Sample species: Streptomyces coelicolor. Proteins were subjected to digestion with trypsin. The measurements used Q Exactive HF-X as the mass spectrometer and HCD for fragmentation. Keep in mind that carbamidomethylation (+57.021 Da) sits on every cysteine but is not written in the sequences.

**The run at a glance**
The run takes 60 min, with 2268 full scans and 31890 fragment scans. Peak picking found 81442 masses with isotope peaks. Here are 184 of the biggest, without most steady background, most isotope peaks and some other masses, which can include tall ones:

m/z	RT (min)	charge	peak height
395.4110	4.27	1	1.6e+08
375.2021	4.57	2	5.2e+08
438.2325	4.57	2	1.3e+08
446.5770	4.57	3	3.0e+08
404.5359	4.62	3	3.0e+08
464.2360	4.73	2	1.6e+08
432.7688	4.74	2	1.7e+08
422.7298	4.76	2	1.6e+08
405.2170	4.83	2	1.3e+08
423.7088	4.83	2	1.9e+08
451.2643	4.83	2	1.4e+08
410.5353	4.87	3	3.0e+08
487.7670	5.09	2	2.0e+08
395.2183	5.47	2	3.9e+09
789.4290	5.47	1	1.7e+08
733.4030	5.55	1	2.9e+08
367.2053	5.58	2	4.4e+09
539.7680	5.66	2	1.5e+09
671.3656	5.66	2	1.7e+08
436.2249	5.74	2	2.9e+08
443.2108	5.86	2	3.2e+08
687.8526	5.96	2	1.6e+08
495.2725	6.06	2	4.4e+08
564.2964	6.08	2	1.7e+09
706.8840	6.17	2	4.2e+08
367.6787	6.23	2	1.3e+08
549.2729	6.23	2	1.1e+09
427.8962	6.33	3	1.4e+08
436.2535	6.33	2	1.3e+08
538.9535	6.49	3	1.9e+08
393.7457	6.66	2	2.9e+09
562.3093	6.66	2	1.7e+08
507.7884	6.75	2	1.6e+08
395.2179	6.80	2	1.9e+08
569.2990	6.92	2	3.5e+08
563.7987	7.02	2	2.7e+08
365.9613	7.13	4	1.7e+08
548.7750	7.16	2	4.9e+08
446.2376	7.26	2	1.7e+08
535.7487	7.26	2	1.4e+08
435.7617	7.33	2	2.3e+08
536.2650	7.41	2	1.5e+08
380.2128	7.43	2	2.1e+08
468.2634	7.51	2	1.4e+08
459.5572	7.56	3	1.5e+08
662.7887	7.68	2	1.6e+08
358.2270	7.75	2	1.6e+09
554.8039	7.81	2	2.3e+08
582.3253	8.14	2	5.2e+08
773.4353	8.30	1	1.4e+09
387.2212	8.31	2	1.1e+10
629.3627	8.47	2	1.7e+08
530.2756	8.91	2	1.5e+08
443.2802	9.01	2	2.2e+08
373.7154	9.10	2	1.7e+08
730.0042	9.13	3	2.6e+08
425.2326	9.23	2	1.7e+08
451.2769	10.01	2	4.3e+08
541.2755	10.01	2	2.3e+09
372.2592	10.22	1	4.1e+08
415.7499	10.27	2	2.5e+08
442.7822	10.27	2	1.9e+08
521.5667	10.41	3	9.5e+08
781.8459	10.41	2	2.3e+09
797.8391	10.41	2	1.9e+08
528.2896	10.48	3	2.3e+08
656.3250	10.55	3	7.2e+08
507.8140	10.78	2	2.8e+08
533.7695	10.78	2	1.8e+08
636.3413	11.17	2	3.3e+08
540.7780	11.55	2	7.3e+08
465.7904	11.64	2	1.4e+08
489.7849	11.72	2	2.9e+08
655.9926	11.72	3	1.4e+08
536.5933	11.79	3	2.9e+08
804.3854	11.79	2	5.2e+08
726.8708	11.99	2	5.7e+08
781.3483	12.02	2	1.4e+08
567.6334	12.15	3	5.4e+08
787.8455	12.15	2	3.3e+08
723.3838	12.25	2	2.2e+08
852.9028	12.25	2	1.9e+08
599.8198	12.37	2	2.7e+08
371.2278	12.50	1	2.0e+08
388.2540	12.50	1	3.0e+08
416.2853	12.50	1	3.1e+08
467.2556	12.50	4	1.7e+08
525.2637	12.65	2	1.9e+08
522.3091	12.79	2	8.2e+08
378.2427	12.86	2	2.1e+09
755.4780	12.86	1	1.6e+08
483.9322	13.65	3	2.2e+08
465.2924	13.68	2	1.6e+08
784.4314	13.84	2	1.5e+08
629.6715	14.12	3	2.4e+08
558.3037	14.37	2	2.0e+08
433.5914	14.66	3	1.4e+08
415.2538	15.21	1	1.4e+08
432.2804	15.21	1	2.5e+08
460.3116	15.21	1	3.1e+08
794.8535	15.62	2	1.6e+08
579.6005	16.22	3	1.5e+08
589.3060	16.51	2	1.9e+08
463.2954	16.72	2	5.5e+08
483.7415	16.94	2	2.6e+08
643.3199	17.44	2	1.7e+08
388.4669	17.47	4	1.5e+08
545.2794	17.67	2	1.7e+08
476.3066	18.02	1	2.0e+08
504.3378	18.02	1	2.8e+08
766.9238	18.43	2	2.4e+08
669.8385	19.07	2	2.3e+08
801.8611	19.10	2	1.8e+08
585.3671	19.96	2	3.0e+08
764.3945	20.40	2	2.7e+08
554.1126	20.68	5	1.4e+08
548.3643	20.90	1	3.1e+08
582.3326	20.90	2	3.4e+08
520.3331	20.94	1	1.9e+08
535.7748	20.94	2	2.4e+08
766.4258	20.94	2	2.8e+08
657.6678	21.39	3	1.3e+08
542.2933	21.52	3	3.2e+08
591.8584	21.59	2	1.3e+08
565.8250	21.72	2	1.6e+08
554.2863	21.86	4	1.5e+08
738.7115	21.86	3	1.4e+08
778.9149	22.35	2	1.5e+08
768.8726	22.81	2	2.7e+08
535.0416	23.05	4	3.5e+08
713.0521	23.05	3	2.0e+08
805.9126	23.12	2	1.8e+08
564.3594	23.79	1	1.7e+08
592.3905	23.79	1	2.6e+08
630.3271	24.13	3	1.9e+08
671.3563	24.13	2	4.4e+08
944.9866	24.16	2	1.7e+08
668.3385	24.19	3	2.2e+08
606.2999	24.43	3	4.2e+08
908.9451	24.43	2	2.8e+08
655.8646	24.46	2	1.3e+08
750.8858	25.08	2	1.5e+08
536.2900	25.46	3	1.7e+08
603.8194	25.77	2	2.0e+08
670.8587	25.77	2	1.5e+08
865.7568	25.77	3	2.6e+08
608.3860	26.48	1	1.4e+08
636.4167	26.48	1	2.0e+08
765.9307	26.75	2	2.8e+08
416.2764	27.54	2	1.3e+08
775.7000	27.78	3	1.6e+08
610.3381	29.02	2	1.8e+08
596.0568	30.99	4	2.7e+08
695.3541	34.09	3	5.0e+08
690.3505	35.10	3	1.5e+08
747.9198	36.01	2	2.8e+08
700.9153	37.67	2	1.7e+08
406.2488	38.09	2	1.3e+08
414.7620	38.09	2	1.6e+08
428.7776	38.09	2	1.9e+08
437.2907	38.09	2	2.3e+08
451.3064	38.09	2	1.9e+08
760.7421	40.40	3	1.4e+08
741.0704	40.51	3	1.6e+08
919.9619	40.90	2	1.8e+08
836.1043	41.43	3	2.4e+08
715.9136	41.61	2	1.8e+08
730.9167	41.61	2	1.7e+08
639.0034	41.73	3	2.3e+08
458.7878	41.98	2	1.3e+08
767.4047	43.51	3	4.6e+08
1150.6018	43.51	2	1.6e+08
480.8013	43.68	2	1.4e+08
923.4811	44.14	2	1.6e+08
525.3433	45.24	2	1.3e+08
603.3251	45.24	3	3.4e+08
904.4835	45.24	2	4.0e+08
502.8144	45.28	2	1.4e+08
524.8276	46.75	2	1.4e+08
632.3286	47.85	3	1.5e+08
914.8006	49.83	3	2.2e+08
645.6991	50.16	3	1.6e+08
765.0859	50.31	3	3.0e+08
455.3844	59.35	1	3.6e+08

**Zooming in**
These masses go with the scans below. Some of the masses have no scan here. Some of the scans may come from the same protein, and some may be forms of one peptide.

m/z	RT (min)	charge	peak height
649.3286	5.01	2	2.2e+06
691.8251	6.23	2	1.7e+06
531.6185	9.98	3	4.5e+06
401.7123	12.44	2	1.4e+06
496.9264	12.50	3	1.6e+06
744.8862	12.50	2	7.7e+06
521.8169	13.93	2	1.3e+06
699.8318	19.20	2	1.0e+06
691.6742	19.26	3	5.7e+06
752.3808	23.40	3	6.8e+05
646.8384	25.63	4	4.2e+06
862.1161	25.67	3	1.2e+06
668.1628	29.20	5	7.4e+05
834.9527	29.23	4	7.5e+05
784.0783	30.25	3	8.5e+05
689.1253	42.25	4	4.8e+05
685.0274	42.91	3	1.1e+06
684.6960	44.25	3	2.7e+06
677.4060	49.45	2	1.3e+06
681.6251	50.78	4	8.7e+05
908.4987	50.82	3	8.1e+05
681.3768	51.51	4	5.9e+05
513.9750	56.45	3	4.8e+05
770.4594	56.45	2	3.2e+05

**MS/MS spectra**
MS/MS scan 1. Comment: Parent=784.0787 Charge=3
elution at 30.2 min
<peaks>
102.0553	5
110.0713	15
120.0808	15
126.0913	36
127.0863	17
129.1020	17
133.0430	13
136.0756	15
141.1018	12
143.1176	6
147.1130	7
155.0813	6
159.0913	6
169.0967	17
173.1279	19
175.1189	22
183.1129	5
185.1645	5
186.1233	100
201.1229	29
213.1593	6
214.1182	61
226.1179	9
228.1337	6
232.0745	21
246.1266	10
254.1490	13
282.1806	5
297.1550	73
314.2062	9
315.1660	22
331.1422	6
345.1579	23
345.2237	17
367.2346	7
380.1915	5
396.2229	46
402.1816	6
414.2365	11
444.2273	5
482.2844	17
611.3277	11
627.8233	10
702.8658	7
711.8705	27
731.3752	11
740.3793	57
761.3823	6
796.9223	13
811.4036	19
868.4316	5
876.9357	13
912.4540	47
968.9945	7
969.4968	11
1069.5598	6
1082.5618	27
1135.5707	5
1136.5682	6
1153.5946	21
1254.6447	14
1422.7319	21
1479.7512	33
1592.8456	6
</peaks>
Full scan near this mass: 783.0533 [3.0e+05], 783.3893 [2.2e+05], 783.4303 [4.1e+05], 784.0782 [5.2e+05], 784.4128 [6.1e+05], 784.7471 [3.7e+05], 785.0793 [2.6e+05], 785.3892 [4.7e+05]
Ranked matches:
#1 NVTVIACIGPATAK(ac)TAEEHGLR [near certain, 99%]
From: uroporphyrinogen-III C-methyltransferase (SCO3317, Q9WX17)
Labelled peaks:
mz,ion
102.0553,imm E
110.0713,imm H
126.0913,imm K(ac)-NH3
127.0863,internal GP-CO
133.0430,imm C(cam)
141.1018,internal PA-CO
143.1176,imm K(ac)
155.0813,internal GP
169.0967,internal PA
173.1279,internal VT-CO
175.1189,y1
183.1129,internal VT-H2O
185.1645,internal VI-CO
186.1233,a2
201.1229,internal VT
213.1593,internal VI
214.1182,b2
226.1179,internal GPA
232.0745,internal AC
297.1550,b3-H2O
314.2062,internal TVI
315.1660,b3
331.1422,internal CIG
345.1579,internal IAC
345.2237,y3
396.2229,b4-H2O
402.1816,internal ACIG
414.2365,b4
444.2273,internal VIAC
482.2844,y4
611.3277,y5
627.8233,y11²⁺
702.8658,y13-H2O²⁺
711.8705,y13²⁺
731.3752,y14-H2O²⁺
796.9223,y15²⁺
811.4036,y7
868.4316,y16-NH3²⁺
876.9357,y16²⁺
912.4540,y8
968.9945,y18²⁺
969.4968,y18²⁺+i
1082.5618,y9
1135.5707,y10-H2O
1136.5682,y10-NH3
1153.5946,y10
1254.6447,y11
1422.7319,y13
1479.7512,y14
1592.8456,y15

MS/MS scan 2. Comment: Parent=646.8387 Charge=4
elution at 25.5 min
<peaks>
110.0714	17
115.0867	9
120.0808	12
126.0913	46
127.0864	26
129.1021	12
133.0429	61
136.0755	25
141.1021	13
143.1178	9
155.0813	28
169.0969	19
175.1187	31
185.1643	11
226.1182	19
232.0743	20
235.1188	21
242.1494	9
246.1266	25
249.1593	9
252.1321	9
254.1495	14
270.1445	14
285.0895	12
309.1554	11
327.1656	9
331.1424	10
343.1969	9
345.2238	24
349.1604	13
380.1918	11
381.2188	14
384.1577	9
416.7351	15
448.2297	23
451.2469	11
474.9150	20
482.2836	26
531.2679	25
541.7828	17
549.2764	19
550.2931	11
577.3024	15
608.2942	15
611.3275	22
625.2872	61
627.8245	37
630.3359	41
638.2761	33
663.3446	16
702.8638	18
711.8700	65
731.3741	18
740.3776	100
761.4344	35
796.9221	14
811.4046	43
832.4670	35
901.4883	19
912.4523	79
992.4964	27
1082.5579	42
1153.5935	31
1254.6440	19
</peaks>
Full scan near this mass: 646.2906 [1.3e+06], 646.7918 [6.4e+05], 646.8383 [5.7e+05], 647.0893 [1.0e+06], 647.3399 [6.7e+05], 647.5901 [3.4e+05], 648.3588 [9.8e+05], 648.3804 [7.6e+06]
Compared with scan 1, the neutral mass is about 234.11 Da heavier. The peaks in common include that scan's y7, y8, y9, y10, y11, y11²⁺, y13²⁺ and y15²⁺. Shifted by that mass: that scan's b2 to 448.2297 (b4 here), b3 to 549.2764 (b5 here).
Ranked matches:
#1 PHNVTVIACIGPATAK(ac)TAEEHGLR [near certain, 99%]
From: uroporphyrinogen-III C-methyltransferase (SCO3317, Q9WX17)
Labelled peaks:
mz,ion
110.0714,imm H
126.0913,imm K(ac)-NH3
127.0864,internal GP-CO
133.0429,imm C(cam)
141.1021,internal PA-CO
143.1178,imm K(ac)
155.0813,internal GP
169.0969,internal PA
175.1187,y1
226.1182,internal GPA
232.0743,internal AC
235.1188,b2
242.1494,internal AK(ac)
252.1321,internal PAT-H2O
270.1445,internal PAT
327.1656,internal GPAT
331.1424,internal CIG
343.1969,internal TAK(ac)
345.2238,y3
349.1604,b3
381.2188,b7²⁺
416.7351,b8²⁺
448.2297,b4
474.9150,y13³⁺
482.2836,y4
531.2679,b5-H2O
541.7828,y9²⁺
549.2764,b5
577.3024,y10²⁺
611.3275,y5
627.8245,y11²⁺
630.3359,b12²⁺
663.3446,y12²⁺
702.8638,y13-H2O²⁺
711.8700,y13²⁺
731.3741,y14-H2O²⁺
761.4344,b7
796.9221,y15²⁺
811.4046,y7
832.4670,b8
912.4523,y8
992.4964,b9
1082.5579,y9
1153.5935,y10
1254.6440,y11

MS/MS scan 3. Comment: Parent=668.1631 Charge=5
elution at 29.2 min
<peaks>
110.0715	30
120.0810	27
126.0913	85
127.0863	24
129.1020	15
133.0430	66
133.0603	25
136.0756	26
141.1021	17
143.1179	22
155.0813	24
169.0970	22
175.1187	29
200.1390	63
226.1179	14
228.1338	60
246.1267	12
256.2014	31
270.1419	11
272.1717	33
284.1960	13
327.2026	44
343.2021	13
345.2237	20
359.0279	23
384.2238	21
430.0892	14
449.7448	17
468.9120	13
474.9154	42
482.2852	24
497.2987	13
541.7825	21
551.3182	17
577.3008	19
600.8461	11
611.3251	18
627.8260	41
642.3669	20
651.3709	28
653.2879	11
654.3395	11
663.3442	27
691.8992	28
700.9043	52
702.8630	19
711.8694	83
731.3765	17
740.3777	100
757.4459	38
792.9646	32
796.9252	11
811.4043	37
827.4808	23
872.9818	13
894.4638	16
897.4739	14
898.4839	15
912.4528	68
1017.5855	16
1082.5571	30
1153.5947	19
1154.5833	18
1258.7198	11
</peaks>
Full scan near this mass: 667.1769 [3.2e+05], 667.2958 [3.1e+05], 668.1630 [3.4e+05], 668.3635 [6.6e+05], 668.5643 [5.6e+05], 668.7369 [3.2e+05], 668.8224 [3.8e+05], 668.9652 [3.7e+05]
Against scan 2, the neutral mass is about 752.45 Da heavier. The peaks in common include scan 2's y9²⁺, y10, y10²⁺, y11²⁺, y12²⁺, y13²⁺, y13³⁺ and y15²⁺. Moved by the same mass, divided by the ion's charge: that scan's b7²⁺ to 757.4459 (b15²⁺ here), b8²⁺ to 792.9646 (b16²⁺ here).
Ranked matches:
#1 NLVGIAGKPHNVTVIACIGPATAK(ac)TAEEHGLR [near certain, 99%]
From: uroporphyrinogen-III C-methyltransferase (SCO3317, Q9WX17)
Labelled peaks:
mz,ion
110.0715,imm H
126.0913,imm K(ac)-NH3
127.0863,internal GP-CO
133.0430,imm C(cam)
141.1021,internal PA-CO
143.1179,imm K(ac)
155.0813,internal GP
169.0970,internal PA
175.1187,y1
200.1390,a2
226.1179,internal GPA
228.1338,b2
284.1960,internal VIA
327.2026,b3
345.2237,y3
384.2238,b4
474.9154,y13³⁺
482.2852,y4
541.7825,y9²⁺
577.3008,y10²⁺
600.8461,b12²⁺
611.3251,y5
627.8260,y11²⁺
642.3669,b13-H2O²⁺
651.3709,b13²⁺
654.3395,y12-H2O²⁺
663.3442,y12²⁺
691.8992,b14-H2O²⁺
700.9043,b14²⁺
702.8630,y13-H2O²⁺
711.8694,y13²⁺
731.3765,y14-H2O²⁺
757.4459,b15²⁺
792.9646,b16²⁺
796.9252,y15²⁺
811.4043,y7
872.9818,b17²⁺
912.4528,y8
1082.5571,y9
1153.5947,y10

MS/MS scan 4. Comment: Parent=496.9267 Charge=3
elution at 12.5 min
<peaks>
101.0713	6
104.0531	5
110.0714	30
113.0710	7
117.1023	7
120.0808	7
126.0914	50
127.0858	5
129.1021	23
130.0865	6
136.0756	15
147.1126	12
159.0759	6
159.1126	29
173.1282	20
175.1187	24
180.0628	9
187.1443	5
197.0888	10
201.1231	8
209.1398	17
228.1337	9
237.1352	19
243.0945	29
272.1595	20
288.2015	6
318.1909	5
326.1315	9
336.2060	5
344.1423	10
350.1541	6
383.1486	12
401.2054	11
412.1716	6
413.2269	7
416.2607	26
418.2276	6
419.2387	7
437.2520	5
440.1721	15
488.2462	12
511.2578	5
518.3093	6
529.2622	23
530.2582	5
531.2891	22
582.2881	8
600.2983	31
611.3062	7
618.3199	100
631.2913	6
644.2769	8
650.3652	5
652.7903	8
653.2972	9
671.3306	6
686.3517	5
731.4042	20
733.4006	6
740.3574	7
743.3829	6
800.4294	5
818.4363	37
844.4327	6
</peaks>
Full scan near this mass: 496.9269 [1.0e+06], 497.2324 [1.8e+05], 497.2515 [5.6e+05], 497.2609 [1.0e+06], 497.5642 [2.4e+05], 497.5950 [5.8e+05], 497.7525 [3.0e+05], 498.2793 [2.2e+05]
Ranked matches:
#1 TK(ac)EQAASLSDQLR [near certain, 99%]
From: uroporphyrinogen-III C-methyltransferase (SCO3317, Q9WX17)
Labelled peaks:
mz,ion
101.0713,imm Q
126.0914,imm K(ac)-NH3
159.0759,internal AS
173.1282,internal SL-CO
175.1187,y1
201.1231,internal SL
272.1595,b2
288.2015,y2
401.2054,b3
416.2607,y3
529.2622,b4
531.2891,y4
582.2881,b5-H2O
600.2983,b5
618.3199,y5
671.3306,b6
731.4042,y6
740.3574,b7-H2O
800.4294,y7-H2O
818.4363,y7

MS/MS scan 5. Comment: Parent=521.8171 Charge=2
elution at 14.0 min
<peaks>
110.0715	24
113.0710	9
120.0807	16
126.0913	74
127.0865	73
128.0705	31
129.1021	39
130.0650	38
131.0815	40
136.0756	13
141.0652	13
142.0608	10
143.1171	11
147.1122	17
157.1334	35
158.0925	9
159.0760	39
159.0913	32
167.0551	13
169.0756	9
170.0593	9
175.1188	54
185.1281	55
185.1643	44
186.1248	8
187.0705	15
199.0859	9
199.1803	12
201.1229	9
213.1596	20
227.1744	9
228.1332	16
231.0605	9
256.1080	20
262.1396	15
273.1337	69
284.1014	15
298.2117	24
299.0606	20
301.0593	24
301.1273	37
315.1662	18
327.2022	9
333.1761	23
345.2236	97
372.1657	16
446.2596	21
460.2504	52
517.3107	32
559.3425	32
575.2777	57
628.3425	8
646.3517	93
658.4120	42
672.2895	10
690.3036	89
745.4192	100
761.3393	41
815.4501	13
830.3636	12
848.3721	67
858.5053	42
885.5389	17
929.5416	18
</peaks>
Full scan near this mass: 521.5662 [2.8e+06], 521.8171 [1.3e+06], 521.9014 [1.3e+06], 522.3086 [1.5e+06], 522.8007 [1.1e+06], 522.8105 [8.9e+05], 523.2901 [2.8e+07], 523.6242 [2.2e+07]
Ranked matches:
#1 LAIVETK(ac)AR [near certain, 99%]
From: assimilatory sulfite reductase (ferredoxin) (SCO6102, Q9ADG1)
Labelled peaks:
mz,ion
126.0913,imm K(ac)-NH3
143.1171,imm K(ac)
157.1334,a2
158.0925,y1-NH3
175.1188,y1
185.1281,b2
298.2117,b3
315.1662,y5-NH3²⁺
517.3107,y4
628.3425,y5-H2O
646.3517,y5
745.4192,y6
858.5053,y7
929.5416,y8

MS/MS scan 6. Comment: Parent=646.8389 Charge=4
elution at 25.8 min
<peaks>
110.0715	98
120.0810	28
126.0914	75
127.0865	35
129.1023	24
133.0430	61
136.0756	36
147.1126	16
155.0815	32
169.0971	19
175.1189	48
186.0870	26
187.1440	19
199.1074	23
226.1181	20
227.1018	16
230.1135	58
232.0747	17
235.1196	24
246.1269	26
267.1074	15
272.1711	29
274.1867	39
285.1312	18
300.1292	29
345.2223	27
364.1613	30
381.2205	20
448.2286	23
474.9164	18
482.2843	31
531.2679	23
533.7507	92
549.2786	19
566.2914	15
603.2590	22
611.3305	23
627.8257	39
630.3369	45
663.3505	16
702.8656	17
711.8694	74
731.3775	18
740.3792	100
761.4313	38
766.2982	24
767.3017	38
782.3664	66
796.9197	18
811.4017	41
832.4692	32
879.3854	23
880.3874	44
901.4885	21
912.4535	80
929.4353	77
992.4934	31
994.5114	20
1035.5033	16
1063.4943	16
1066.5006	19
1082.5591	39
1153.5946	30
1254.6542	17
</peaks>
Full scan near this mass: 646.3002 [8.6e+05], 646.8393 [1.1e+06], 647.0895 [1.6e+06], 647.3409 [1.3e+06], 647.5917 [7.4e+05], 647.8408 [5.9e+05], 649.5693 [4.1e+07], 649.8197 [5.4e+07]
Same precursor as scan 2 and at about the same time. The peaks in common include scan 2's y9, y10, y11, y11²⁺, y12²⁺, y13²⁺, y13³⁺ and y15²⁺.
Ranked matches:
#1 PHNVTVIACIGPATAK(ac)TAEEHGLR [near certain, 99%]
From: uroporphyrinogen-III C-methyltransferase (SCO3317, Q9WX17)
Labelled peaks:
mz,ion
110.0715,imm H
126.0914,imm K(ac)-NH3
127.0865,internal GP-CO
133.0430,imm C(cam)
155.0815,internal GP
169.0971,internal PA
175.1189,y1
226.1181,internal GPA
232.0747,internal AC
235.1196,b2
267.1074,internal EH
345.2223,y3
381.2205,b7²⁺
448.2286,b4
474.9164,y13³⁺
482.2843,y4
531.2679,b5-H2O
549.2786,b5
611.3305,y5
627.8257,y11²⁺
630.3369,b12²⁺
663.3505,y12²⁺
702.8656,y13-H2O²⁺
711.8694,y13²⁺
731.3775,y14-H2O²⁺
740.3792,y6
761.4313,b7
796.9197,y15²⁺
811.4017,y7
832.4692,b8
912.4535,y8
992.4934,b9
1082.5591,y9
1153.5946,y10
1254.6542,y11

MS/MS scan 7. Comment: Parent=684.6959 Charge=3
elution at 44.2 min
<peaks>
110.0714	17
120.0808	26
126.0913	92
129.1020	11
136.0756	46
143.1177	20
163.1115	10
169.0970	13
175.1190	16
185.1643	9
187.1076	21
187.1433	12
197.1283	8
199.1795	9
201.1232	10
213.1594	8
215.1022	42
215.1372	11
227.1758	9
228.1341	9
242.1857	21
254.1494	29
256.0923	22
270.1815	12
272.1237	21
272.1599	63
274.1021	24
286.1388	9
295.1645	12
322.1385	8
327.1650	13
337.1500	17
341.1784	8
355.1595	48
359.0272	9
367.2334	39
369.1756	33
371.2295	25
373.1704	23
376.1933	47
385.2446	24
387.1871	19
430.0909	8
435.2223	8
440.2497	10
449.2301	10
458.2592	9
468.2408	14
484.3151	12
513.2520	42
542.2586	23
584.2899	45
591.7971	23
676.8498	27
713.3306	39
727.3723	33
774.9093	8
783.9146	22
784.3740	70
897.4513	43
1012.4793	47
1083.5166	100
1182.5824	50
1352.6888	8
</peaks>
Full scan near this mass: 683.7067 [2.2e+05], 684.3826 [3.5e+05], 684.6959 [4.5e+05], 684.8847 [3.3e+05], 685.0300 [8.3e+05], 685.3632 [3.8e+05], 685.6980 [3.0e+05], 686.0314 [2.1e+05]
Ranked matches:
#1 VDGTILTK(ac)VADLAEAHGSGR [near certain, 99%]
From: assimilatory sulfite reductase (ferredoxin) (SCO6102, Q9ADG1)
Labelled peaks:
mz,ion
110.0714,imm H
126.0913,imm K(ac)-NH3
143.1177,imm K(ac)
175.1190,y1
187.1076,a2
187.1433,internal TI-CO
197.1283,internal TI-H2O
199.1795,internal IL-CO
215.1022,b2
215.1372,internal TI
227.1758,internal IL
242.1857,internal K(ac)V-CO
254.1494,internal TK(ac)-H2O
256.0923,internal DGT-H2O
270.1815,internal K(ac)V
272.1237,b3
272.1599,internal TK(ac)
274.1021,internal DGT
286.1388,internal VAD
355.1595,b4-H2O
367.2334,internal LTK(ac)-H2O
371.2295,internal TK(ac)V
373.1704,b4
376.1933,y4
385.2446,internal LTK(ac)
387.1871,internal DGTI
449.2301,y9²⁺
468.2408,b5-H2O
484.3151,internal LTK(ac)V
513.2520,y5
542.2586,y11²⁺
584.2899,y6
591.7971,y12²⁺
676.8498,y13²⁺
713.3306,y7
727.3723,y14²⁺
774.9093,y15-H2O²⁺
783.9146,y15²⁺
784.3740,y8
897.4513,y9
1012.4793,y10
1083.5166,y11
1182.5824,y12
1352.6888,y13

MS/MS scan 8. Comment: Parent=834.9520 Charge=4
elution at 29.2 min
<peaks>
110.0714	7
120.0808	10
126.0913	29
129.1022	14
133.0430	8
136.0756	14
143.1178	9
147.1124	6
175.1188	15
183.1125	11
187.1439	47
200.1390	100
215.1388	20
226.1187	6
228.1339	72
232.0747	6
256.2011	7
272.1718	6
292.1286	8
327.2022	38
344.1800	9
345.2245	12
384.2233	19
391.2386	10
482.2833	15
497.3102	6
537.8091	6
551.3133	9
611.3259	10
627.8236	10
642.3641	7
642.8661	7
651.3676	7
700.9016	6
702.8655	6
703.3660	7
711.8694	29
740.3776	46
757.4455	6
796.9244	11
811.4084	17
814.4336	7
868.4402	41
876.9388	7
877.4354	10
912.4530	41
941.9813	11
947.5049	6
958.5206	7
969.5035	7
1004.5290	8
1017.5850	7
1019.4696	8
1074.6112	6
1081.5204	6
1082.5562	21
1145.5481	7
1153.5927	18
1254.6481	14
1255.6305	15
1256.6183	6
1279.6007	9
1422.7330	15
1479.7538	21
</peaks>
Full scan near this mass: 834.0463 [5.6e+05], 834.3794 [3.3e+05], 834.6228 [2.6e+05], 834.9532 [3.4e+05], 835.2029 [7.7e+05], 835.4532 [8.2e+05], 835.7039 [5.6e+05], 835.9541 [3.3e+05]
Same neutral mass as scan 3, at another charge and at about the same time. The peaks in common include scan 3's y5, y7, y8, y9, y10, y11²⁺, y13²⁺ and y15²⁺.
Ranked matches:
#1 NLVGIAGKPHNVTVIACIGPATAK(ac)TAEEHGLR [near certain, 99%]
From: uroporphyrinogen-III C-methyltransferase (SCO3317, Q9WX17)
Labelled peaks:
mz,ion
110.0714,imm H
126.0913,imm K(ac)-NH3
133.0430,imm C(cam)
143.1178,imm K(ac)
175.1188,y1
200.1390,a2
226.1187,internal GPA
228.1339,b2
232.0747,internal AC
327.2022,b3
345.2245,y3
384.2233,b4
482.2833,y4
497.3102,b5
551.3133,b11²⁺
611.3259,y5
627.8236,y11²⁺
642.3641,b13-H2O²⁺
642.8661,b13-H2O²⁺+i
651.3676,b13²⁺
700.9016,b14²⁺
702.8655,y13-H2O²⁺
703.3660,y13-H2O²⁺+i
711.8694,y13²⁺
757.4455,b15²⁺
796.9244,y15²⁺
811.4084,y7
876.9388,y16²⁺
877.4354,y16²⁺+i
912.4530,y8
947.5049,y27³⁺
1082.5562,y9
1153.5927,y10
1254.6481,y11
1422.7330,y13
1479.7538,y14

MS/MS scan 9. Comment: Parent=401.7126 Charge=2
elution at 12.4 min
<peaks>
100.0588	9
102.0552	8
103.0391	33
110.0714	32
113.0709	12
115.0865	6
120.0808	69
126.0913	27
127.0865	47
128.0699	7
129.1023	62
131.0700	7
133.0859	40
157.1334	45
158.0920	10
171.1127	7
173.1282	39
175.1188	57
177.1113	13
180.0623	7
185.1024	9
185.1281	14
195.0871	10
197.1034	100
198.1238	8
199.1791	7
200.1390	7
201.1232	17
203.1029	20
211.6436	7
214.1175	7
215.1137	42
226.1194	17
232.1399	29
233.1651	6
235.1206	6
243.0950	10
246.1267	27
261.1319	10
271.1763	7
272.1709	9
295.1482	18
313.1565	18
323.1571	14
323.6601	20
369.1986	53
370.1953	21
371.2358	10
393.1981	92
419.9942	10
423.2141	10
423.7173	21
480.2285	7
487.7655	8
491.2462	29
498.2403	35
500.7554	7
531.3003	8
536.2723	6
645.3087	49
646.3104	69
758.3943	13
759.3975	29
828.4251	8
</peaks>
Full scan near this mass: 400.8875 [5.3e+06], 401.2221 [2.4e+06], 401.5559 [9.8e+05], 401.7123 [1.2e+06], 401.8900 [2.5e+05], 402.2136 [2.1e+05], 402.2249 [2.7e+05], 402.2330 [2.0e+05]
Ranked matches: no confident match

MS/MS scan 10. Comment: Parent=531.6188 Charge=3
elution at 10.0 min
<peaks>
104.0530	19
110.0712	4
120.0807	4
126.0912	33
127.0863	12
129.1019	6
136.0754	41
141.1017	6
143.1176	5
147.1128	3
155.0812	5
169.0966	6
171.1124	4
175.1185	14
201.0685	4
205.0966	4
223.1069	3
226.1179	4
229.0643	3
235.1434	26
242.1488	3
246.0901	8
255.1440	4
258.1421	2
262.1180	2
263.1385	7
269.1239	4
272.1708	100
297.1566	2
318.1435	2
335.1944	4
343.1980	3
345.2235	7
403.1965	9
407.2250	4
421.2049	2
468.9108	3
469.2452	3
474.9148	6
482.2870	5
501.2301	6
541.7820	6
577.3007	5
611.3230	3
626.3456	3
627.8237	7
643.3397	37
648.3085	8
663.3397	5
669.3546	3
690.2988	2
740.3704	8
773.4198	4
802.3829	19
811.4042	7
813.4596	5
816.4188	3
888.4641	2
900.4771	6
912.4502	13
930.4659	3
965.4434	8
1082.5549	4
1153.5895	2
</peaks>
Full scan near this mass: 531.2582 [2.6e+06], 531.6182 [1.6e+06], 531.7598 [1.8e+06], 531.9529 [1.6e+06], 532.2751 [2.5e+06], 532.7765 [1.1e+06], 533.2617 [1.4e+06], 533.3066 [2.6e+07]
Against scan 1, the neutral mass is about 757.38 Da lighter. The peaks in common include that scan's y3, y4, y5, y7, y8, y9, y10 and y11²⁺.
Ranked matches:
#1 IGPATAK(ac)TAEEHGLR [near certain, 99%]
From: uroporphyrinogen-III C-methyltransferase (SCO3317, Q9WX17)
Labelled peaks:
mz,ion
110.0712,imm H
126.0912,imm K(ac)-NH3
143.1176,a2
171.1124,b2
175.1185,y1
345.2235,y3
474.9148,y13³⁺
482.2870,y4
541.7820,y9²⁺
577.3007,y10²⁺
611.3230,y5
627.8237,y11²⁺
663.3397,y12²⁺
740.3704,y6
811.4042,y7
912.4502,y8
1082.5549,y9
1153.5895,y10

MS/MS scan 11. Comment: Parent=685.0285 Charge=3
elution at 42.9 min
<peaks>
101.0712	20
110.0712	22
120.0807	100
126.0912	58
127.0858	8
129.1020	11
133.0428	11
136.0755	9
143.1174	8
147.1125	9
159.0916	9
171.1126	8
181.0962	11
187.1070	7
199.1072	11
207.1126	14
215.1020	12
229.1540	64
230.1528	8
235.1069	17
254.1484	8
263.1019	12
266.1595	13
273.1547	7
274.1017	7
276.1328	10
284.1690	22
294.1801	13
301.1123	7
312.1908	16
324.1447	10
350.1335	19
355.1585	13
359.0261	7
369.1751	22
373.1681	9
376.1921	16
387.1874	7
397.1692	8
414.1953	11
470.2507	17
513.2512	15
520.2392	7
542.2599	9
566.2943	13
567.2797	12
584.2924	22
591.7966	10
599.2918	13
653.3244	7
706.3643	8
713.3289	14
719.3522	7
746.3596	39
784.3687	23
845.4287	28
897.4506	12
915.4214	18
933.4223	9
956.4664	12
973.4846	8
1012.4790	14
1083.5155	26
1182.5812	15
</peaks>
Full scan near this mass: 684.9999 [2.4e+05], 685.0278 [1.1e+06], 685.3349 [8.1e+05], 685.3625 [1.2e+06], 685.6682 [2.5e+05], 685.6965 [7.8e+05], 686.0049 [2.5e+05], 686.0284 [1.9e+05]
Ranked matches:
#1 VDGTILTK(ac)VADLAEAHGSGR as its M+1 isotope [near certain, 99%]
From: assimilatory sulfite reductase (ferredoxin) (SCO6102, Q9ADG1)
Labelled peaks:
mz,ion
110.0712,imm H
126.0912,imm K(ac)-NH3
143.1174,imm K(ac)
187.1070,a2
215.1020,b2
274.1017,internal DGT
355.1585,b4-H2O
373.1681,b4
376.1921,y4
387.1874,internal DGTI
513.2512,y5
542.2599,y11²⁺
584.2924,y6
591.7966,y12²⁺
713.3289,y7
784.3687,y8
897.4506,y9
1012.4790,y10
1083.5155,y11
1182.5812,y12

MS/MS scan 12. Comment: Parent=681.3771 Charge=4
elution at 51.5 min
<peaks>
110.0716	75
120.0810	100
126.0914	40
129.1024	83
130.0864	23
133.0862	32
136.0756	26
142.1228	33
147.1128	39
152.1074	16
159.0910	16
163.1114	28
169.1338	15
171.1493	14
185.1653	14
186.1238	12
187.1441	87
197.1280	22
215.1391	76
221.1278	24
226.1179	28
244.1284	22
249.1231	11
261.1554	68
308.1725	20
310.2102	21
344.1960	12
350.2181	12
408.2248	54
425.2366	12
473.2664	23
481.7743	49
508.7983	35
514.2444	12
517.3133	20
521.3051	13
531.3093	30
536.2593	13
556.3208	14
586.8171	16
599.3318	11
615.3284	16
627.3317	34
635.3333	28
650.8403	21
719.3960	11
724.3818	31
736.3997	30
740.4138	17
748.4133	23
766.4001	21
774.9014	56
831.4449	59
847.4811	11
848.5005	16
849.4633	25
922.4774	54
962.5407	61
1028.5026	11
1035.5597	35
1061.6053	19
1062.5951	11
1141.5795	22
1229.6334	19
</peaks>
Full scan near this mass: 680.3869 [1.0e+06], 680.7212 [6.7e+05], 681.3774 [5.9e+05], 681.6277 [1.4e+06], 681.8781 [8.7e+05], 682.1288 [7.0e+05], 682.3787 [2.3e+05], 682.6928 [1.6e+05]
Ranked matches:
#1 LTLVHK(ac)NNVLTFAGHLWTNIFNK [near certain, 99%]
From: 3-isopropylmalate dehydrogenase (leuB, O86504)
Labelled peaks:
mz,ion
110.0716,imm H
120.0810,imm F
126.0914,imm K(ac)-NH3
129.1024,y1-H2O
130.0864,y1-NH3
147.1128,y1
159.0910,imm W
187.1441,a2
197.1280,b2-H2O
215.1391,b2
221.1278,internal TF-CO
244.1284,y2-NH3
249.1231,internal TF
261.1554,y2
308.1725,internal HK(ac)
310.2102,b3-H2O
350.2181,internal LVH
408.2248,y3
473.2664,b8-NH3²⁺
481.7743,b8²⁺
521.3051,y4
531.3093,b9²⁺
536.2593,internal HK(ac)NN
586.8171,y9²⁺
615.3284,y10²⁺
650.8403,y11²⁺
724.3818,y12²⁺
736.3997,y6
774.9014,y13²⁺
831.4449,y14²⁺
848.5005,b7
922.4774,y7
962.5407,b8
1035.5597,y8
1061.6053,b9
1229.6334,y10

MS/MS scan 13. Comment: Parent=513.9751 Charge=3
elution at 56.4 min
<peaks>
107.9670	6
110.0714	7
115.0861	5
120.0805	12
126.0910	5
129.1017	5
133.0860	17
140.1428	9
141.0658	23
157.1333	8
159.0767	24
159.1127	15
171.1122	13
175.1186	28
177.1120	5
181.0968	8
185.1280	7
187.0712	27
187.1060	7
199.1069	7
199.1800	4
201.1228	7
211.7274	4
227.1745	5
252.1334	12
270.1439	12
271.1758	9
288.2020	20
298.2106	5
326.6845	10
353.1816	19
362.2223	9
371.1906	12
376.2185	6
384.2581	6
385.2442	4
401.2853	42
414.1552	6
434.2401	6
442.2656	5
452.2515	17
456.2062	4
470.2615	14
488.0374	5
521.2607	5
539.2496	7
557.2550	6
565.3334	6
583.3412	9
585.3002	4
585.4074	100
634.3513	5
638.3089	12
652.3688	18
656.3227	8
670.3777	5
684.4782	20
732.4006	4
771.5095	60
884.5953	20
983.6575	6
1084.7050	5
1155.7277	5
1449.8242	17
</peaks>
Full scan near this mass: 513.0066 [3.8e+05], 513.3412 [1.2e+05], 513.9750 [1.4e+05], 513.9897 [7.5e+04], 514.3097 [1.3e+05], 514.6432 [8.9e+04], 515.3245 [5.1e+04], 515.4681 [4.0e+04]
Ranked matches:
#1 ADPTATVLSVALLLR [near certain, 99%]
From: 3-isopropylmalate dehydrogenase (leuB, O86504)
Labelled peaks:
mz,ion
157.1333,internal AL-CO
159.0767,a2
159.1127,internal SV-CO
171.1122,internal VA
175.1186,y1
181.0968,internal PT-H2O
185.1280,internal AL
187.0712,b2
187.1060,internal SV
199.1069,internal PT
199.1800,internal LL-CO
201.1228,internal TV
227.1745,internal LL
252.1334,internal PTA-H2O
270.1439,internal PTA
271.1758,y2-NH3
288.2020,y2
298.2106,internal ALL
371.1906,internal PTAT
384.2581,y3-NH3
385.2442,internal ATVL
401.2853,y3
456.2062,b5
470.2615,internal PTATV
539.2496,b6-H2O
557.2550,b6
583.3412,internal PTATVL
585.4074,y5
638.3089,b7-H2O
656.3227,b7
684.4782,y6
771.5095,y7
884.5953,y8
983.6575,y9
1084.7050,y10

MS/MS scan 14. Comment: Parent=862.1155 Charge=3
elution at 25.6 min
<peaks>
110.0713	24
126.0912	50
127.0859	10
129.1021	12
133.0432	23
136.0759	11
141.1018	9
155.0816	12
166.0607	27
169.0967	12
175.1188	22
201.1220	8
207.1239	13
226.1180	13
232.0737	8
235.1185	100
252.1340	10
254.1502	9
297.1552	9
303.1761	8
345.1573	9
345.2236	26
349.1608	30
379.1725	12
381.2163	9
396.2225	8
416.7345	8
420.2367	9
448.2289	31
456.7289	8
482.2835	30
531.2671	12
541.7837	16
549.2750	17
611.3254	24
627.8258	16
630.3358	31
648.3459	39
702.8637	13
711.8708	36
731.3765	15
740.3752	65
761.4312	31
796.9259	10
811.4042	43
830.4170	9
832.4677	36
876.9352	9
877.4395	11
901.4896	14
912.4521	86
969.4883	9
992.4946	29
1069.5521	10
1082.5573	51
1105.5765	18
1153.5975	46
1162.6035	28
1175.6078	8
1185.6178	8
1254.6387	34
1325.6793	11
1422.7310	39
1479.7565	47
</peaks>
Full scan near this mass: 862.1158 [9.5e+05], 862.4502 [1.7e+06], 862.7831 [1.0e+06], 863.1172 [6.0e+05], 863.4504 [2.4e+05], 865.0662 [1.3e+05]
Same neutral mass as scan 2, at another charge and at about the same time. Recurring here: that scan's y8, y9, y9²⁺, y10, y11, y11²⁺, y13²⁺ and y15²⁺.
Ranked matches:
#1 PHNVTVIACIGPATAK(ac)TAEEHGLR [near certain, 99%]
From: uroporphyrinogen-III C-methyltransferase (SCO3317, Q9WX17)
Labelled peaks:
mz,ion
110.0713,imm H
126.0912,imm K(ac)-NH3
127.0859,internal GP-CO
133.0432,imm C(cam)
141.1018,internal PA-CO
155.0816,internal GP
169.0967,internal PA
175.1188,y1
201.1220,internal VT
207.1239,a2
226.1180,internal GPA
232.0737,internal AC
235.1185,b2
345.1573,internal IAC
345.2236,y3
349.1608,b3
381.2163,b7²⁺
416.7345,b8²⁺
420.2367,a4
448.2289,b4
456.7289,y8²⁺
482.2835,y4
531.2671,b5-H2O
541.7837,y9²⁺
549.2750,b5
611.3254,y5
627.8258,y11²⁺
630.3358,b12²⁺
648.3459,b6
702.8637,y13-H2O²⁺
711.8708,y13²⁺
731.3765,y14-H2O²⁺
740.3752,y6
761.4312,b7
796.9259,y15²⁺
811.4042,y7
832.4677,b8
876.9352,y16²⁺
877.4395,y16²⁺+i
912.4521,y8
992.4946,b9
1082.5573,y9
1105.5765,b10
1153.5975,y10
1162.6035,b11
1175.6078,y22²⁺
1254.6387,y11
1325.6793,y12
1422.7310,y13
1479.7565,y14

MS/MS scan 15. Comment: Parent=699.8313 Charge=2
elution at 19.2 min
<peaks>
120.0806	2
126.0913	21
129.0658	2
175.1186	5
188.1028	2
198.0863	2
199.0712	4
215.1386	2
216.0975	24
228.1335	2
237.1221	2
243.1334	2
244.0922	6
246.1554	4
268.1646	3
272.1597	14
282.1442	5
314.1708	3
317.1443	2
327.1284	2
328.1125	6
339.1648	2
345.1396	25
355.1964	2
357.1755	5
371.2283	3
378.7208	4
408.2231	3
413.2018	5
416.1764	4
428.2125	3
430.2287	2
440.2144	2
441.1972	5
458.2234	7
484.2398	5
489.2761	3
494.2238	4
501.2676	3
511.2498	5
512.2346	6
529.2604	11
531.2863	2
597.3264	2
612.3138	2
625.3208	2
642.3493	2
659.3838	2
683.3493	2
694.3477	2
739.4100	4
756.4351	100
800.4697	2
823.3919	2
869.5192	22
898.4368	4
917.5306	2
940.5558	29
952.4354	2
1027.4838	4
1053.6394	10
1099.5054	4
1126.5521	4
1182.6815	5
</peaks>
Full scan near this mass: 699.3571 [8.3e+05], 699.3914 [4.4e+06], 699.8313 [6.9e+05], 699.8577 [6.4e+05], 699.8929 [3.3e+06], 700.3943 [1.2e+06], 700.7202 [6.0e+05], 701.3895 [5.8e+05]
Ranked matches:
#1 EK(ac)FEEYGLDAR [very likely, 90%]
From: uroporphyrinogen-III C-methyltransferase (SCO3317, Q9WX17)
Labelled peaks:
mz,ion
120.0806,imm F
126.0913,imm K(ac)-NH3
175.1186,y1
246.1554,y2
272.1597,a2
282.1442,b2-H2O
339.1648,y6-NH3²⁺
531.2863,y5
694.3477,y6
823.3919,y7
952.4354,y8
1099.5054,y9

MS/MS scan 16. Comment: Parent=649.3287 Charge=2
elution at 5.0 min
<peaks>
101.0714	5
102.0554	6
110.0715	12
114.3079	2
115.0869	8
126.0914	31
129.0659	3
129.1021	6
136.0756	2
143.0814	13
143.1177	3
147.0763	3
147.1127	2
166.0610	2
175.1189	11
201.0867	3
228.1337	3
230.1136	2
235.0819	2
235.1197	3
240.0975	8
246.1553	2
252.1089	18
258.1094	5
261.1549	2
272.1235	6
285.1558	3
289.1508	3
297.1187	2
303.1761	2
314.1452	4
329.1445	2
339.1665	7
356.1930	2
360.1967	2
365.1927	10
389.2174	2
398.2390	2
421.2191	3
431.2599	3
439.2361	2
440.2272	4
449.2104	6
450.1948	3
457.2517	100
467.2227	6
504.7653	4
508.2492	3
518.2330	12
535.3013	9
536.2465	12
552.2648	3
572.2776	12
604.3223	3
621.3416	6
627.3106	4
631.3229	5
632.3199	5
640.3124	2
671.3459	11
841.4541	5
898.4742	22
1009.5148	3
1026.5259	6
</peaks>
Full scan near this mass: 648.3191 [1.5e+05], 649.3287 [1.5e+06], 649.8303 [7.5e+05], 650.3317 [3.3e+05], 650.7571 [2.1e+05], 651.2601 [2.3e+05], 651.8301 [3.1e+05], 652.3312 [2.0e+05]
Ranked matches:
#1 AAEQGK(ac)VDPGQR [near certain, 99%]
From: Threonine synthase (thrC, Q9ADB3)
Labelled peaks:
mz,ion
101.0714,imm Q
102.0554,imm E
115.0869,a2
126.0914,imm K(ac)-NH3
143.0814,b2
143.1177,imm K(ac)
175.1189,y1
201.0867,internal AE
228.1337,internal GK(ac)
230.1136,internal EQ-CO
240.0975,internal EQ-H2O
258.1094,internal EQ
272.1235,b3
303.1761,y2
329.1445,internal AEQ
356.1930,internal QGK(ac)
360.1967,y3
440.2272,y4-NH3
457.2517,y4
504.7653,y9-H2O²⁺
572.2776,y5
627.3106,b6
671.3459,y6
841.4541,y7
898.4742,y8
1009.5148,y9-NH3
1026.5259,y9

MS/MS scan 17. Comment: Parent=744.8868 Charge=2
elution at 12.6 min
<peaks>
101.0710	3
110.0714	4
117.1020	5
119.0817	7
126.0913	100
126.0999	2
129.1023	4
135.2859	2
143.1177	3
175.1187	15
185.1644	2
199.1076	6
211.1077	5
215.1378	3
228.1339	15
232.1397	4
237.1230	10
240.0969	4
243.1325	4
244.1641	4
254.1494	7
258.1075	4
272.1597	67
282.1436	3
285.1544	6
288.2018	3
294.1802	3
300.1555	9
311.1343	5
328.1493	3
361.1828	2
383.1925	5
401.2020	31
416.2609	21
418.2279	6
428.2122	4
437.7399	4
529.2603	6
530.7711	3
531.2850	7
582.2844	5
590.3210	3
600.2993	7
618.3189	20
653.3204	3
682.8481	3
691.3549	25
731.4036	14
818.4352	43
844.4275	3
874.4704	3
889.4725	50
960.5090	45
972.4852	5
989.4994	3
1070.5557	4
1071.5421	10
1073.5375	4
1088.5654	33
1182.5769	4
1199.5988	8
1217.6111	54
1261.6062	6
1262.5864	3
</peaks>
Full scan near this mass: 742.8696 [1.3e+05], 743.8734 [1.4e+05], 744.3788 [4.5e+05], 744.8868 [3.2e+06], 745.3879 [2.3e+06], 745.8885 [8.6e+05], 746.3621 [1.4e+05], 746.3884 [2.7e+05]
The same neutral mass as scan 4, at another charge and at about the same time. Recurring here: that scan's b5, y1, y2, y3, y4, y5, y6 and y7.
Ranked matches:
#1 TK(ac)EQAASLSDQLR [near certain, 99%]
From: uroporphyrinogen-III C-methyltransferase (SCO3317, Q9WX17)
Labelled peaks:
mz,ion
101.0710,imm Q
126.0913,imm K(ac)-NH3
143.1177,imm K(ac)
175.1187,y1
240.0969,internal EQ-H2O
244.1641,a2
254.1494,b2-H2O
258.1075,internal EQ
272.1597,b2
282.1436,internal K(ac)E-H2O
288.2018,y2
300.1555,internal K(ac)E
383.1925,b3-H2O
401.2020,b3
416.2609,y3
428.2122,internal K(ac)EQ
529.2603,b4
531.2850,y4
582.2844,b5-H2O
600.2993,b5
618.3189,y5
653.3204,b6-H2O
731.4036,y6
818.4352,y7
889.4725,y8
960.5090,y9
1070.5557,y10-H2O
1071.5421,y10-NH3
1088.5654,y10
1199.5988,y11-H2O
1217.6111,y11

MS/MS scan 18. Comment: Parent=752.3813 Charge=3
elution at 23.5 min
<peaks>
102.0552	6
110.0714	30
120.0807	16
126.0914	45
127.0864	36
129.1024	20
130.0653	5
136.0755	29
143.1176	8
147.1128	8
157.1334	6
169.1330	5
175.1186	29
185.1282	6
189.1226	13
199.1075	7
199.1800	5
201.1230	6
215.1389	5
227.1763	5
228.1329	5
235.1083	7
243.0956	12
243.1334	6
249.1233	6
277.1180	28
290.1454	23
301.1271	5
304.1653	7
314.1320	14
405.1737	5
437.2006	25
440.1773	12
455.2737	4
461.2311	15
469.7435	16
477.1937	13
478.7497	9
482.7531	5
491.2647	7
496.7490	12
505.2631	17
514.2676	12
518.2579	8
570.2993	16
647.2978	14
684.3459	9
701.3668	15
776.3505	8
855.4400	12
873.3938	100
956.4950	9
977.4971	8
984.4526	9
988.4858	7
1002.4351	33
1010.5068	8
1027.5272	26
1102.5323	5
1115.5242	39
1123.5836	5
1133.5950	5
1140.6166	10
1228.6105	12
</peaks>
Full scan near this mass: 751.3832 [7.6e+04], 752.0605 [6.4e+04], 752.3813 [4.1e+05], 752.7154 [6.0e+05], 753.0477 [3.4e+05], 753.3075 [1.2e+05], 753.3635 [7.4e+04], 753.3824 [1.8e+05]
Ranked matches:
#1 RQGIDGGK(carb)TAILEPEELDDR [very likely, 90%]
From: assimilatory sulfite reductase (ferredoxin) (SCO6102, Q9ADG1)
Labelled peaks:
mz,ion
102.0552,imm E
157.1334,internal AI-CO
175.1186,y1
185.1282,internal AI
199.1800,internal IL-CO
215.1389,internal LE-CO
227.1763,internal IL
243.1334,internal LE
290.1454,y2
405.1737,y3
437.2006,y7²⁺
455.2737,b4
469.7435,b9-H2O²⁺
478.7497,b9²⁺
505.2631,b10-H2O²⁺
514.2676,b10²⁺
518.2579,y4
570.2993,b5
647.2978,y5
684.3459,b7
776.3505,y6
855.4400,b8
873.3938,y7
956.4950,b9
1002.4351,y8
1010.5068,b10-NH3
1027.5272,b10
1115.5242,y9
1123.5836,b11-NH3
1140.6166,b11
1228.6105,y10

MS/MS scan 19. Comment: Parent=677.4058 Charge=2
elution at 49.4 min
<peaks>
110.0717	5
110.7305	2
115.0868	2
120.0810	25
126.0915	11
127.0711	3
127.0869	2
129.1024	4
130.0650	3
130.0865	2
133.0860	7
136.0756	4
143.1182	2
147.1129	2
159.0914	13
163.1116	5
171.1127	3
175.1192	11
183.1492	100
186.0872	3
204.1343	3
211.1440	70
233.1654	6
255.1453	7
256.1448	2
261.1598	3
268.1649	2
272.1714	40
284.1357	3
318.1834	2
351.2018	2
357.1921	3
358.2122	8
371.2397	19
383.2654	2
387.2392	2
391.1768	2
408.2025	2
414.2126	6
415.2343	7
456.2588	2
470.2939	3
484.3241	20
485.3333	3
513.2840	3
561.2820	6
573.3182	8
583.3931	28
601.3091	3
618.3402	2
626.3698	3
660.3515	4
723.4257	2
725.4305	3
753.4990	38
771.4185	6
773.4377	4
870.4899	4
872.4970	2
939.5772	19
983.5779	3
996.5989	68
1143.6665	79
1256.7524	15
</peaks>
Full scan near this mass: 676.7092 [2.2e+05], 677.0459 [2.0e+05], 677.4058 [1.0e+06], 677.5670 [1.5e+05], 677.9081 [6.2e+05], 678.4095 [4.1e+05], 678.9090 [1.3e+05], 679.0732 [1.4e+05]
Ranked matches:
#1 PLFGWK(ac)VLVPR [near certain, 99%]
From: uroporphyrinogen-III C-methyltransferase (SCO3317, Q9WX17)
Labelled peaks:
mz,ion
120.0810,imm F
126.0915,imm K(ac)-NH3
143.1182,imm K(ac)
159.0914,imm W
175.1192,y1
183.1492,a2
211.1440,b2
233.1654,internal LF-CO
255.1453,y2-NH3
261.1598,internal LF
272.1714,y2
318.1834,internal LFG
357.1921,internal WK(ac)
358.2122,b3
371.2397,y3
383.2654,internal K(ac)VL
387.2392,a4
391.1768,internal FGW
414.2126,internal GWK(ac)
415.2343,b4
456.2588,internal WK(ac)V
470.2939,y7²⁺
484.3241,y4
513.2840,internal GWK(ac)V
561.2820,internal FGWK(ac)
573.3182,a5
583.3931,y5
601.3091,b5
753.4990,y6
771.4185,b6
870.4899,b7
939.5772,y7
983.5779,b8
996.5989,y8
1143.6665,y9
1256.7524,y10

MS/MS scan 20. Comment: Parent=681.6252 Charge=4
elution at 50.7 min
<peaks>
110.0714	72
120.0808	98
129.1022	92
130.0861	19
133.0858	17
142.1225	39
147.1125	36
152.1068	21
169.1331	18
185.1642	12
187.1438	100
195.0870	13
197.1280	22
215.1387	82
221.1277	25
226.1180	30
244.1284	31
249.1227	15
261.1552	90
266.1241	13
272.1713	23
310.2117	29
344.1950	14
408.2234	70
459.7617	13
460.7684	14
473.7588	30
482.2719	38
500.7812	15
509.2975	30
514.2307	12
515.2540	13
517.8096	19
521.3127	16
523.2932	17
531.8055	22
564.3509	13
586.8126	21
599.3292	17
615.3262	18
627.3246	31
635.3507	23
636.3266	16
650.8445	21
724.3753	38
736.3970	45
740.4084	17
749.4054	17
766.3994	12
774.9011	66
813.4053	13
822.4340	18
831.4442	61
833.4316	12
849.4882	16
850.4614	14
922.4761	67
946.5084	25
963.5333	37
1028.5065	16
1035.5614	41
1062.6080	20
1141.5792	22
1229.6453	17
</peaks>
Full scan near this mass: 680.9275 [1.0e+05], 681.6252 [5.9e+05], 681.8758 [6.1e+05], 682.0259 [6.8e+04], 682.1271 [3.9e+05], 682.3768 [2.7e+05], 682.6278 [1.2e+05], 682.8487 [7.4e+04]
Against scan 12, this peptide measures about 0.99 Da heavier. Recurring here: that scan's y8, y9²⁺, y10, y10²⁺, y11²⁺, y12²⁺, y13²⁺ and y14²⁺. Shifted by that mass, divided by the ion's charge: that scan's b7 to 849.4882, b8 to 963.5333, b8²⁺ to 482.2719, b9 to 1062.6080, b9²⁺ to 531.8055.
Ranked matches:
#1 LTLVHK(carb)NNVLTFAGHLWTNIFNK [very likely, 90%]
From: 3-isopropylmalate dehydrogenase (leuB, O86504)
Labelled peaks:
mz,ion
110.0714,imm H
120.0808,imm F
129.1022,y1-H2O
130.0861,y1-NH3
147.1125,y1
187.1438,a2
195.0870,internal GH
197.1280,b2-H2O
215.1387,b2
221.1277,internal TF-CO
244.1284,y2-NH3
249.1227,internal TF
261.1552,y2
266.1241,internal AGH
310.2117,b3-H2O
408.2234,y3
473.7588,b8-NH3²⁺
482.2719,b8²⁺
521.3127,y4
523.2932,b9-NH3²⁺
531.8055,b9²⁺
564.3509,b5
586.8126,y9²⁺
615.3262,y10²⁺
635.3507,y5
650.8445,y11²⁺
724.3753,y12²⁺
736.3970,y6
766.3994,y19³⁺
774.9011,y13²⁺
822.4340,y14-H2O²⁺
831.4442,y14²⁺
849.4882,b7
922.4761,y7
946.5084,b8-NH3
963.5333,b8
1035.5614,y8
1062.6080,b9
1229.6453,y10

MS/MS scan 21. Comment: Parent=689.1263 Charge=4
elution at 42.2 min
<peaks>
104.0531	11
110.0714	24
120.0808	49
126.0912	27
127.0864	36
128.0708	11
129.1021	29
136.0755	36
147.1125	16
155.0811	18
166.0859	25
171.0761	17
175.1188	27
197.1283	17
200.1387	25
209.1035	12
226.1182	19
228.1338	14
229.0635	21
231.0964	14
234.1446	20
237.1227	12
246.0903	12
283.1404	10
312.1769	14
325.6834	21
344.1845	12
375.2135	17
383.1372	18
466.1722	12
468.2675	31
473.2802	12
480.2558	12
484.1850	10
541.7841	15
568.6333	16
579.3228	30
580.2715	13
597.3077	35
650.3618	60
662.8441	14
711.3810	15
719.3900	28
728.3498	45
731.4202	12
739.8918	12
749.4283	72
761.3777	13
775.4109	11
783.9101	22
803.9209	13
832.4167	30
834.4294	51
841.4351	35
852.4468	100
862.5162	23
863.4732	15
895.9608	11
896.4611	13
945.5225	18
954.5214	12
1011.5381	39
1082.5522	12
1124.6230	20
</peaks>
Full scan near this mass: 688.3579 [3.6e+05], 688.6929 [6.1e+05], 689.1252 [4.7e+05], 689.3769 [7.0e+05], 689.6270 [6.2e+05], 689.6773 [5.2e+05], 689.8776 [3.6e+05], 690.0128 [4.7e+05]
Ranked matches:
#1 AHTK(ac)VAVLTSPGAGPAELGLLMEGVHR [near certain, 99%]
From: Methyltransferase (SCO1555, Q9L1C7)
Labelled peaks:
mz,ion
104.0531,imm M
110.0714,imm H
126.0912,imm K(ac)-NH3
127.0864,internal PG-CO
155.0811,internal PG
175.1188,y1
209.1035,b2
226.1182,internal PGA
283.1404,internal PGAG
312.1769,y2
325.6834,b6²⁺
468.2675,y4
473.2802,b9-H2O²⁺
480.2558,b4
568.6333,y17³⁺
579.3228,b5
597.3077,y5
650.3618,b6
711.3810,y13²⁺
728.3498,y6
731.4202,b7-H2O
739.8918,y14²⁺
749.4283,b7
775.4109,y15²⁺
803.9209,y16²⁺
841.4351,y7
852.4468,y17²⁺
862.5162,b8
895.9608,y18²⁺
896.4611,y18²⁺+i
954.5214,y8
1011.5381,y9
1124.6230,y10

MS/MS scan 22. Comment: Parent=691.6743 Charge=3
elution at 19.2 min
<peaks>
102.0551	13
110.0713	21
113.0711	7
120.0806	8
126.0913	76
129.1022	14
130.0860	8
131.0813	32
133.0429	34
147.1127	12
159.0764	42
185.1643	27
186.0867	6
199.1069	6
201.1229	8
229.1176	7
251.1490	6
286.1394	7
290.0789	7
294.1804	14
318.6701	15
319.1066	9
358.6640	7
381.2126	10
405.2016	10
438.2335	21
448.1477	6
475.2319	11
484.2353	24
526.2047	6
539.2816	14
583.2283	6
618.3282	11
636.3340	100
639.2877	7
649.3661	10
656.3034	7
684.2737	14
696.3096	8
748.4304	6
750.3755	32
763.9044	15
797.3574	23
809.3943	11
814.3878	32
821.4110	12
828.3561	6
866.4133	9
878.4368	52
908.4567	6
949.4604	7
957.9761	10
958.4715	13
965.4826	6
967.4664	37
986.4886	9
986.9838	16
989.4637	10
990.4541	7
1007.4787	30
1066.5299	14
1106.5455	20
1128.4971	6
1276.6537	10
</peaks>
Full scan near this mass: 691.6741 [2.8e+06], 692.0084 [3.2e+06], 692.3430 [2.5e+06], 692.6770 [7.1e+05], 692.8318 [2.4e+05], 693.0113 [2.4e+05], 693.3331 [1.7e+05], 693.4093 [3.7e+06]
Ranked matches:
#1 TGCEVHLK(ac)VEGANPTGSFK [near certain, 99%]
From: Threonine synthase (thrC, Q9ADB3)
Labelled peaks:
mz,ion
102.0551,imm E
110.0713,imm H
120.0806,imm F
126.0913,imm K(ac)-NH3
129.1022,y1-H2O
130.0860,y1-NH3
131.0813,a2
133.0429,imm C(cam)
147.1127,y1
159.0764,b2
186.0867,internal AN
199.1069,internal PT
201.1229,internal EV-CO
229.1176,internal EV
251.1490,internal HL
286.1394,internal VEG
290.0789,internal CE
294.1804,y2
318.6701,y6²⁺
319.1066,b3
381.2126,y3
438.2335,y4
448.1477,b4
475.2319,b8-H2O²⁺
484.2353,b8²⁺
526.2047,internal CEVH
539.2816,y5
618.3282,y6-H2O
636.3340,y6
684.2737,b6
750.3755,y7
763.9044,y14²⁺
797.3574,b7
809.3943,b15-H2O²⁺
821.4110,y8
878.4368,y9
949.4604,b8-H2O
957.9761,y17²⁺
958.4715,y17²⁺+i
967.4664,b8
986.4886,y18²⁺
986.9838,y18²⁺+i
989.4637,y10-H2O
990.4541,y10-NH3
1007.4787,y10
1066.5299,b9
1106.5455,y11
1276.6537,y12

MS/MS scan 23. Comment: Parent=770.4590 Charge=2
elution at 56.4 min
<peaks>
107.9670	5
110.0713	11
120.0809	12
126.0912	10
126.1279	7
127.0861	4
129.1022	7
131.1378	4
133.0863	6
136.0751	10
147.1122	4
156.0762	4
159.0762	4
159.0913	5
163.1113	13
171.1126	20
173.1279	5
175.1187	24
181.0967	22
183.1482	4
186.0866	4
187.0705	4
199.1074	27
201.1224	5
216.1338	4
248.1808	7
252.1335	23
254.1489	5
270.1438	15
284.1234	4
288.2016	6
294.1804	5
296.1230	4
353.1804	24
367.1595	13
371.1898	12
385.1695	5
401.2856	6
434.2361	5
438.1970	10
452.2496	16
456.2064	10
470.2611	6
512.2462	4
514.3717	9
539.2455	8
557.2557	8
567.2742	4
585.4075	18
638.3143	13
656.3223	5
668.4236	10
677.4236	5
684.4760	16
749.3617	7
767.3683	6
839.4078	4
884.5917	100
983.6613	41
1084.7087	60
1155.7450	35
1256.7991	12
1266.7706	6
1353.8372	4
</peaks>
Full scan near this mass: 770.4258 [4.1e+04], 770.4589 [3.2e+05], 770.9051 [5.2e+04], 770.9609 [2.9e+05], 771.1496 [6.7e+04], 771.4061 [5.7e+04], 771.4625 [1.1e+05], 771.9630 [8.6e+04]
Same neutral mass as scan 13, at another charge and at about the same time. Recurring here: that scan's y1, y2, y3, y5, y6, y8, y9 and y10.
Ranked matches:
#1 ADPTATVLSVALLLR [near certain, 99%]
From: 3-isopropylmalate dehydrogenase (leuB, O86504)
Labelled peaks:
mz,ion
159.0762,a2
171.1126,internal VA
173.1279,internal TV-CO
175.1187,y1
181.0967,internal PT-H2O
187.0705,b2
199.1074,internal PT
201.1224,internal TV
252.1335,internal PTA-H2O
270.1438,internal PTA
284.1234,b3
288.2016,y2
367.1595,b4-H2O
371.1898,internal PTAT
385.1695,b4
401.2856,y3
438.1970,b5-H2O
456.2064,b5
470.2611,internal PTATV
514.3717,y4
539.2455,b6-H2O
557.2557,b6
585.4075,y5
638.3143,b7-H2O
656.3223,b7
668.4236,y13-H2O²⁺
677.4236,y13²⁺
684.4760,y6
884.5917,y8
983.6613,y9
1084.7087,y10
1155.7450,y11
1256.7991,y12
1353.8372,y13

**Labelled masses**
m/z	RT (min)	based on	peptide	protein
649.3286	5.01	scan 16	AAEQGK(ac)VDPGQR	thrC
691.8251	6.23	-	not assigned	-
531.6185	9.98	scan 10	IGPATAK(ac)TAEEHGLR	uroporphyrinogen-III C-methyltransferase (Q9WX17)
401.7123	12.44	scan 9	not assigned	-
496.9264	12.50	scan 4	TK(ac)EQAASLSDQLR	uroporphyrinogen-III C-methyltransferase (Q9WX17)
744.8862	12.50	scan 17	TK(ac)EQAASLSDQLR	uroporphyrinogen-III C-methyltransferase (Q9WX17)
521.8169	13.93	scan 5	LAIVETK(ac)AR	assimilatory sulfite reductase (ferredoxin) (Q9ADG1)
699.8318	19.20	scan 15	EK(ac)FEEYGLDAR	uroporphyrinogen-III C-methyltransferase (Q9WX17)
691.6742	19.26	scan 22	TGCEVHLK(ac)VEGANPTGSFK	thrC
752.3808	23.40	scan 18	RQGIDGGK(carb)TAILEPEELDDR	assimilatory sulfite reductase (ferredoxin) (Q9ADG1)
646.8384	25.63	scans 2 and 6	PHNVTVIACIGPATAK(ac)TAEEHGLR	uroporphyrinogen-III C-methyltransferase (Q9WX17)
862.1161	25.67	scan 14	PHNVTVIACIGPATAK(ac)TAEEHGLR	uroporphyrinogen-III C-methyltransferase (Q9WX17)
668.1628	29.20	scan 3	NLVGIAGKPHNVTVIACIGPATAK(ac)TAEEHGLR	uroporphyrinogen-III C-methyltransferase (Q9WX17)
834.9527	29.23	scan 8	NLVGIAGKPHNVTVIACIGPATAK(ac)TAEEHGLR	uroporphyrinogen-III C-methyltransferase (Q9WX17)
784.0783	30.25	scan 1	NVTVIACIGPATAK(ac)TAEEHGLR	uroporphyrinogen-III C-methyltransferase (Q9WX17)
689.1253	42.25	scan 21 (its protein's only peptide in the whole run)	AHTK(ac)VAVLTSPGAGPAELGLLMEGVHR	Methyltransferase (Q9L1C7) (rests on one peptide)
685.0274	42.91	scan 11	VDGTILTK(ac)VADLAEAHGSGR as its M+1 isotope	assimilatory sulfite reductase (ferredoxin) (Q9ADG1)
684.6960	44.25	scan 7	VDGTILTK(ac)VADLAEAHGSGR	assimilatory sulfite reductase (ferredoxin) (Q9ADG1)
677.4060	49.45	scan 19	PLFGWK(ac)VLVPR	uroporphyrinogen-III C-methyltransferase (Q9WX17)
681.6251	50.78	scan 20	LTLVHK(carb)NNVLTFAGHLWTNIFNK	leuB
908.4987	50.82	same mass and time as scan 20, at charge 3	LTLVHK(carb)NNVLTFAGHLWTNIFNK	leuB
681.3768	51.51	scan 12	LTLVHK(ac)NNVLTFAGHLWTNIFNK	leuB
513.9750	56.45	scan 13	ADPTATVLSVALLLR	leuB
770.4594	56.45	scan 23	ADPTATVLSVALLLR	leuB

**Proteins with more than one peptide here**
- Scans 1, 2, 3, 4, 6, 8, 10, 14, 15, 17 and 19: 7 peptides of uroporphyrinogen-III C-methyltransferase (SCO3317, Q9WX17). These scans cover residues 280-303, 354-364 and 482-513 of its 565 residues.
- Scans 5, 7, 11 and 18: 3 peptides of assimilatory sulfite reductase (ferredoxin) (SCO6102, Q9ADG1). These scans cover residues 84-103, 367-386 and 439-447 of its 565 residues.
- Scans 12, 13, 20 and 23: 2 peptides of 3-isopropylmalate dehydrogenase (leuB, O86504). These scans cover residues 181-203 and 290-304 of its 347 residues.
- Scans 16 and 22: 2 peptides of Threonine synthase (thrC, Q9ADB3). These scans cover residues 44-62 and 301-312 of its 352 residues.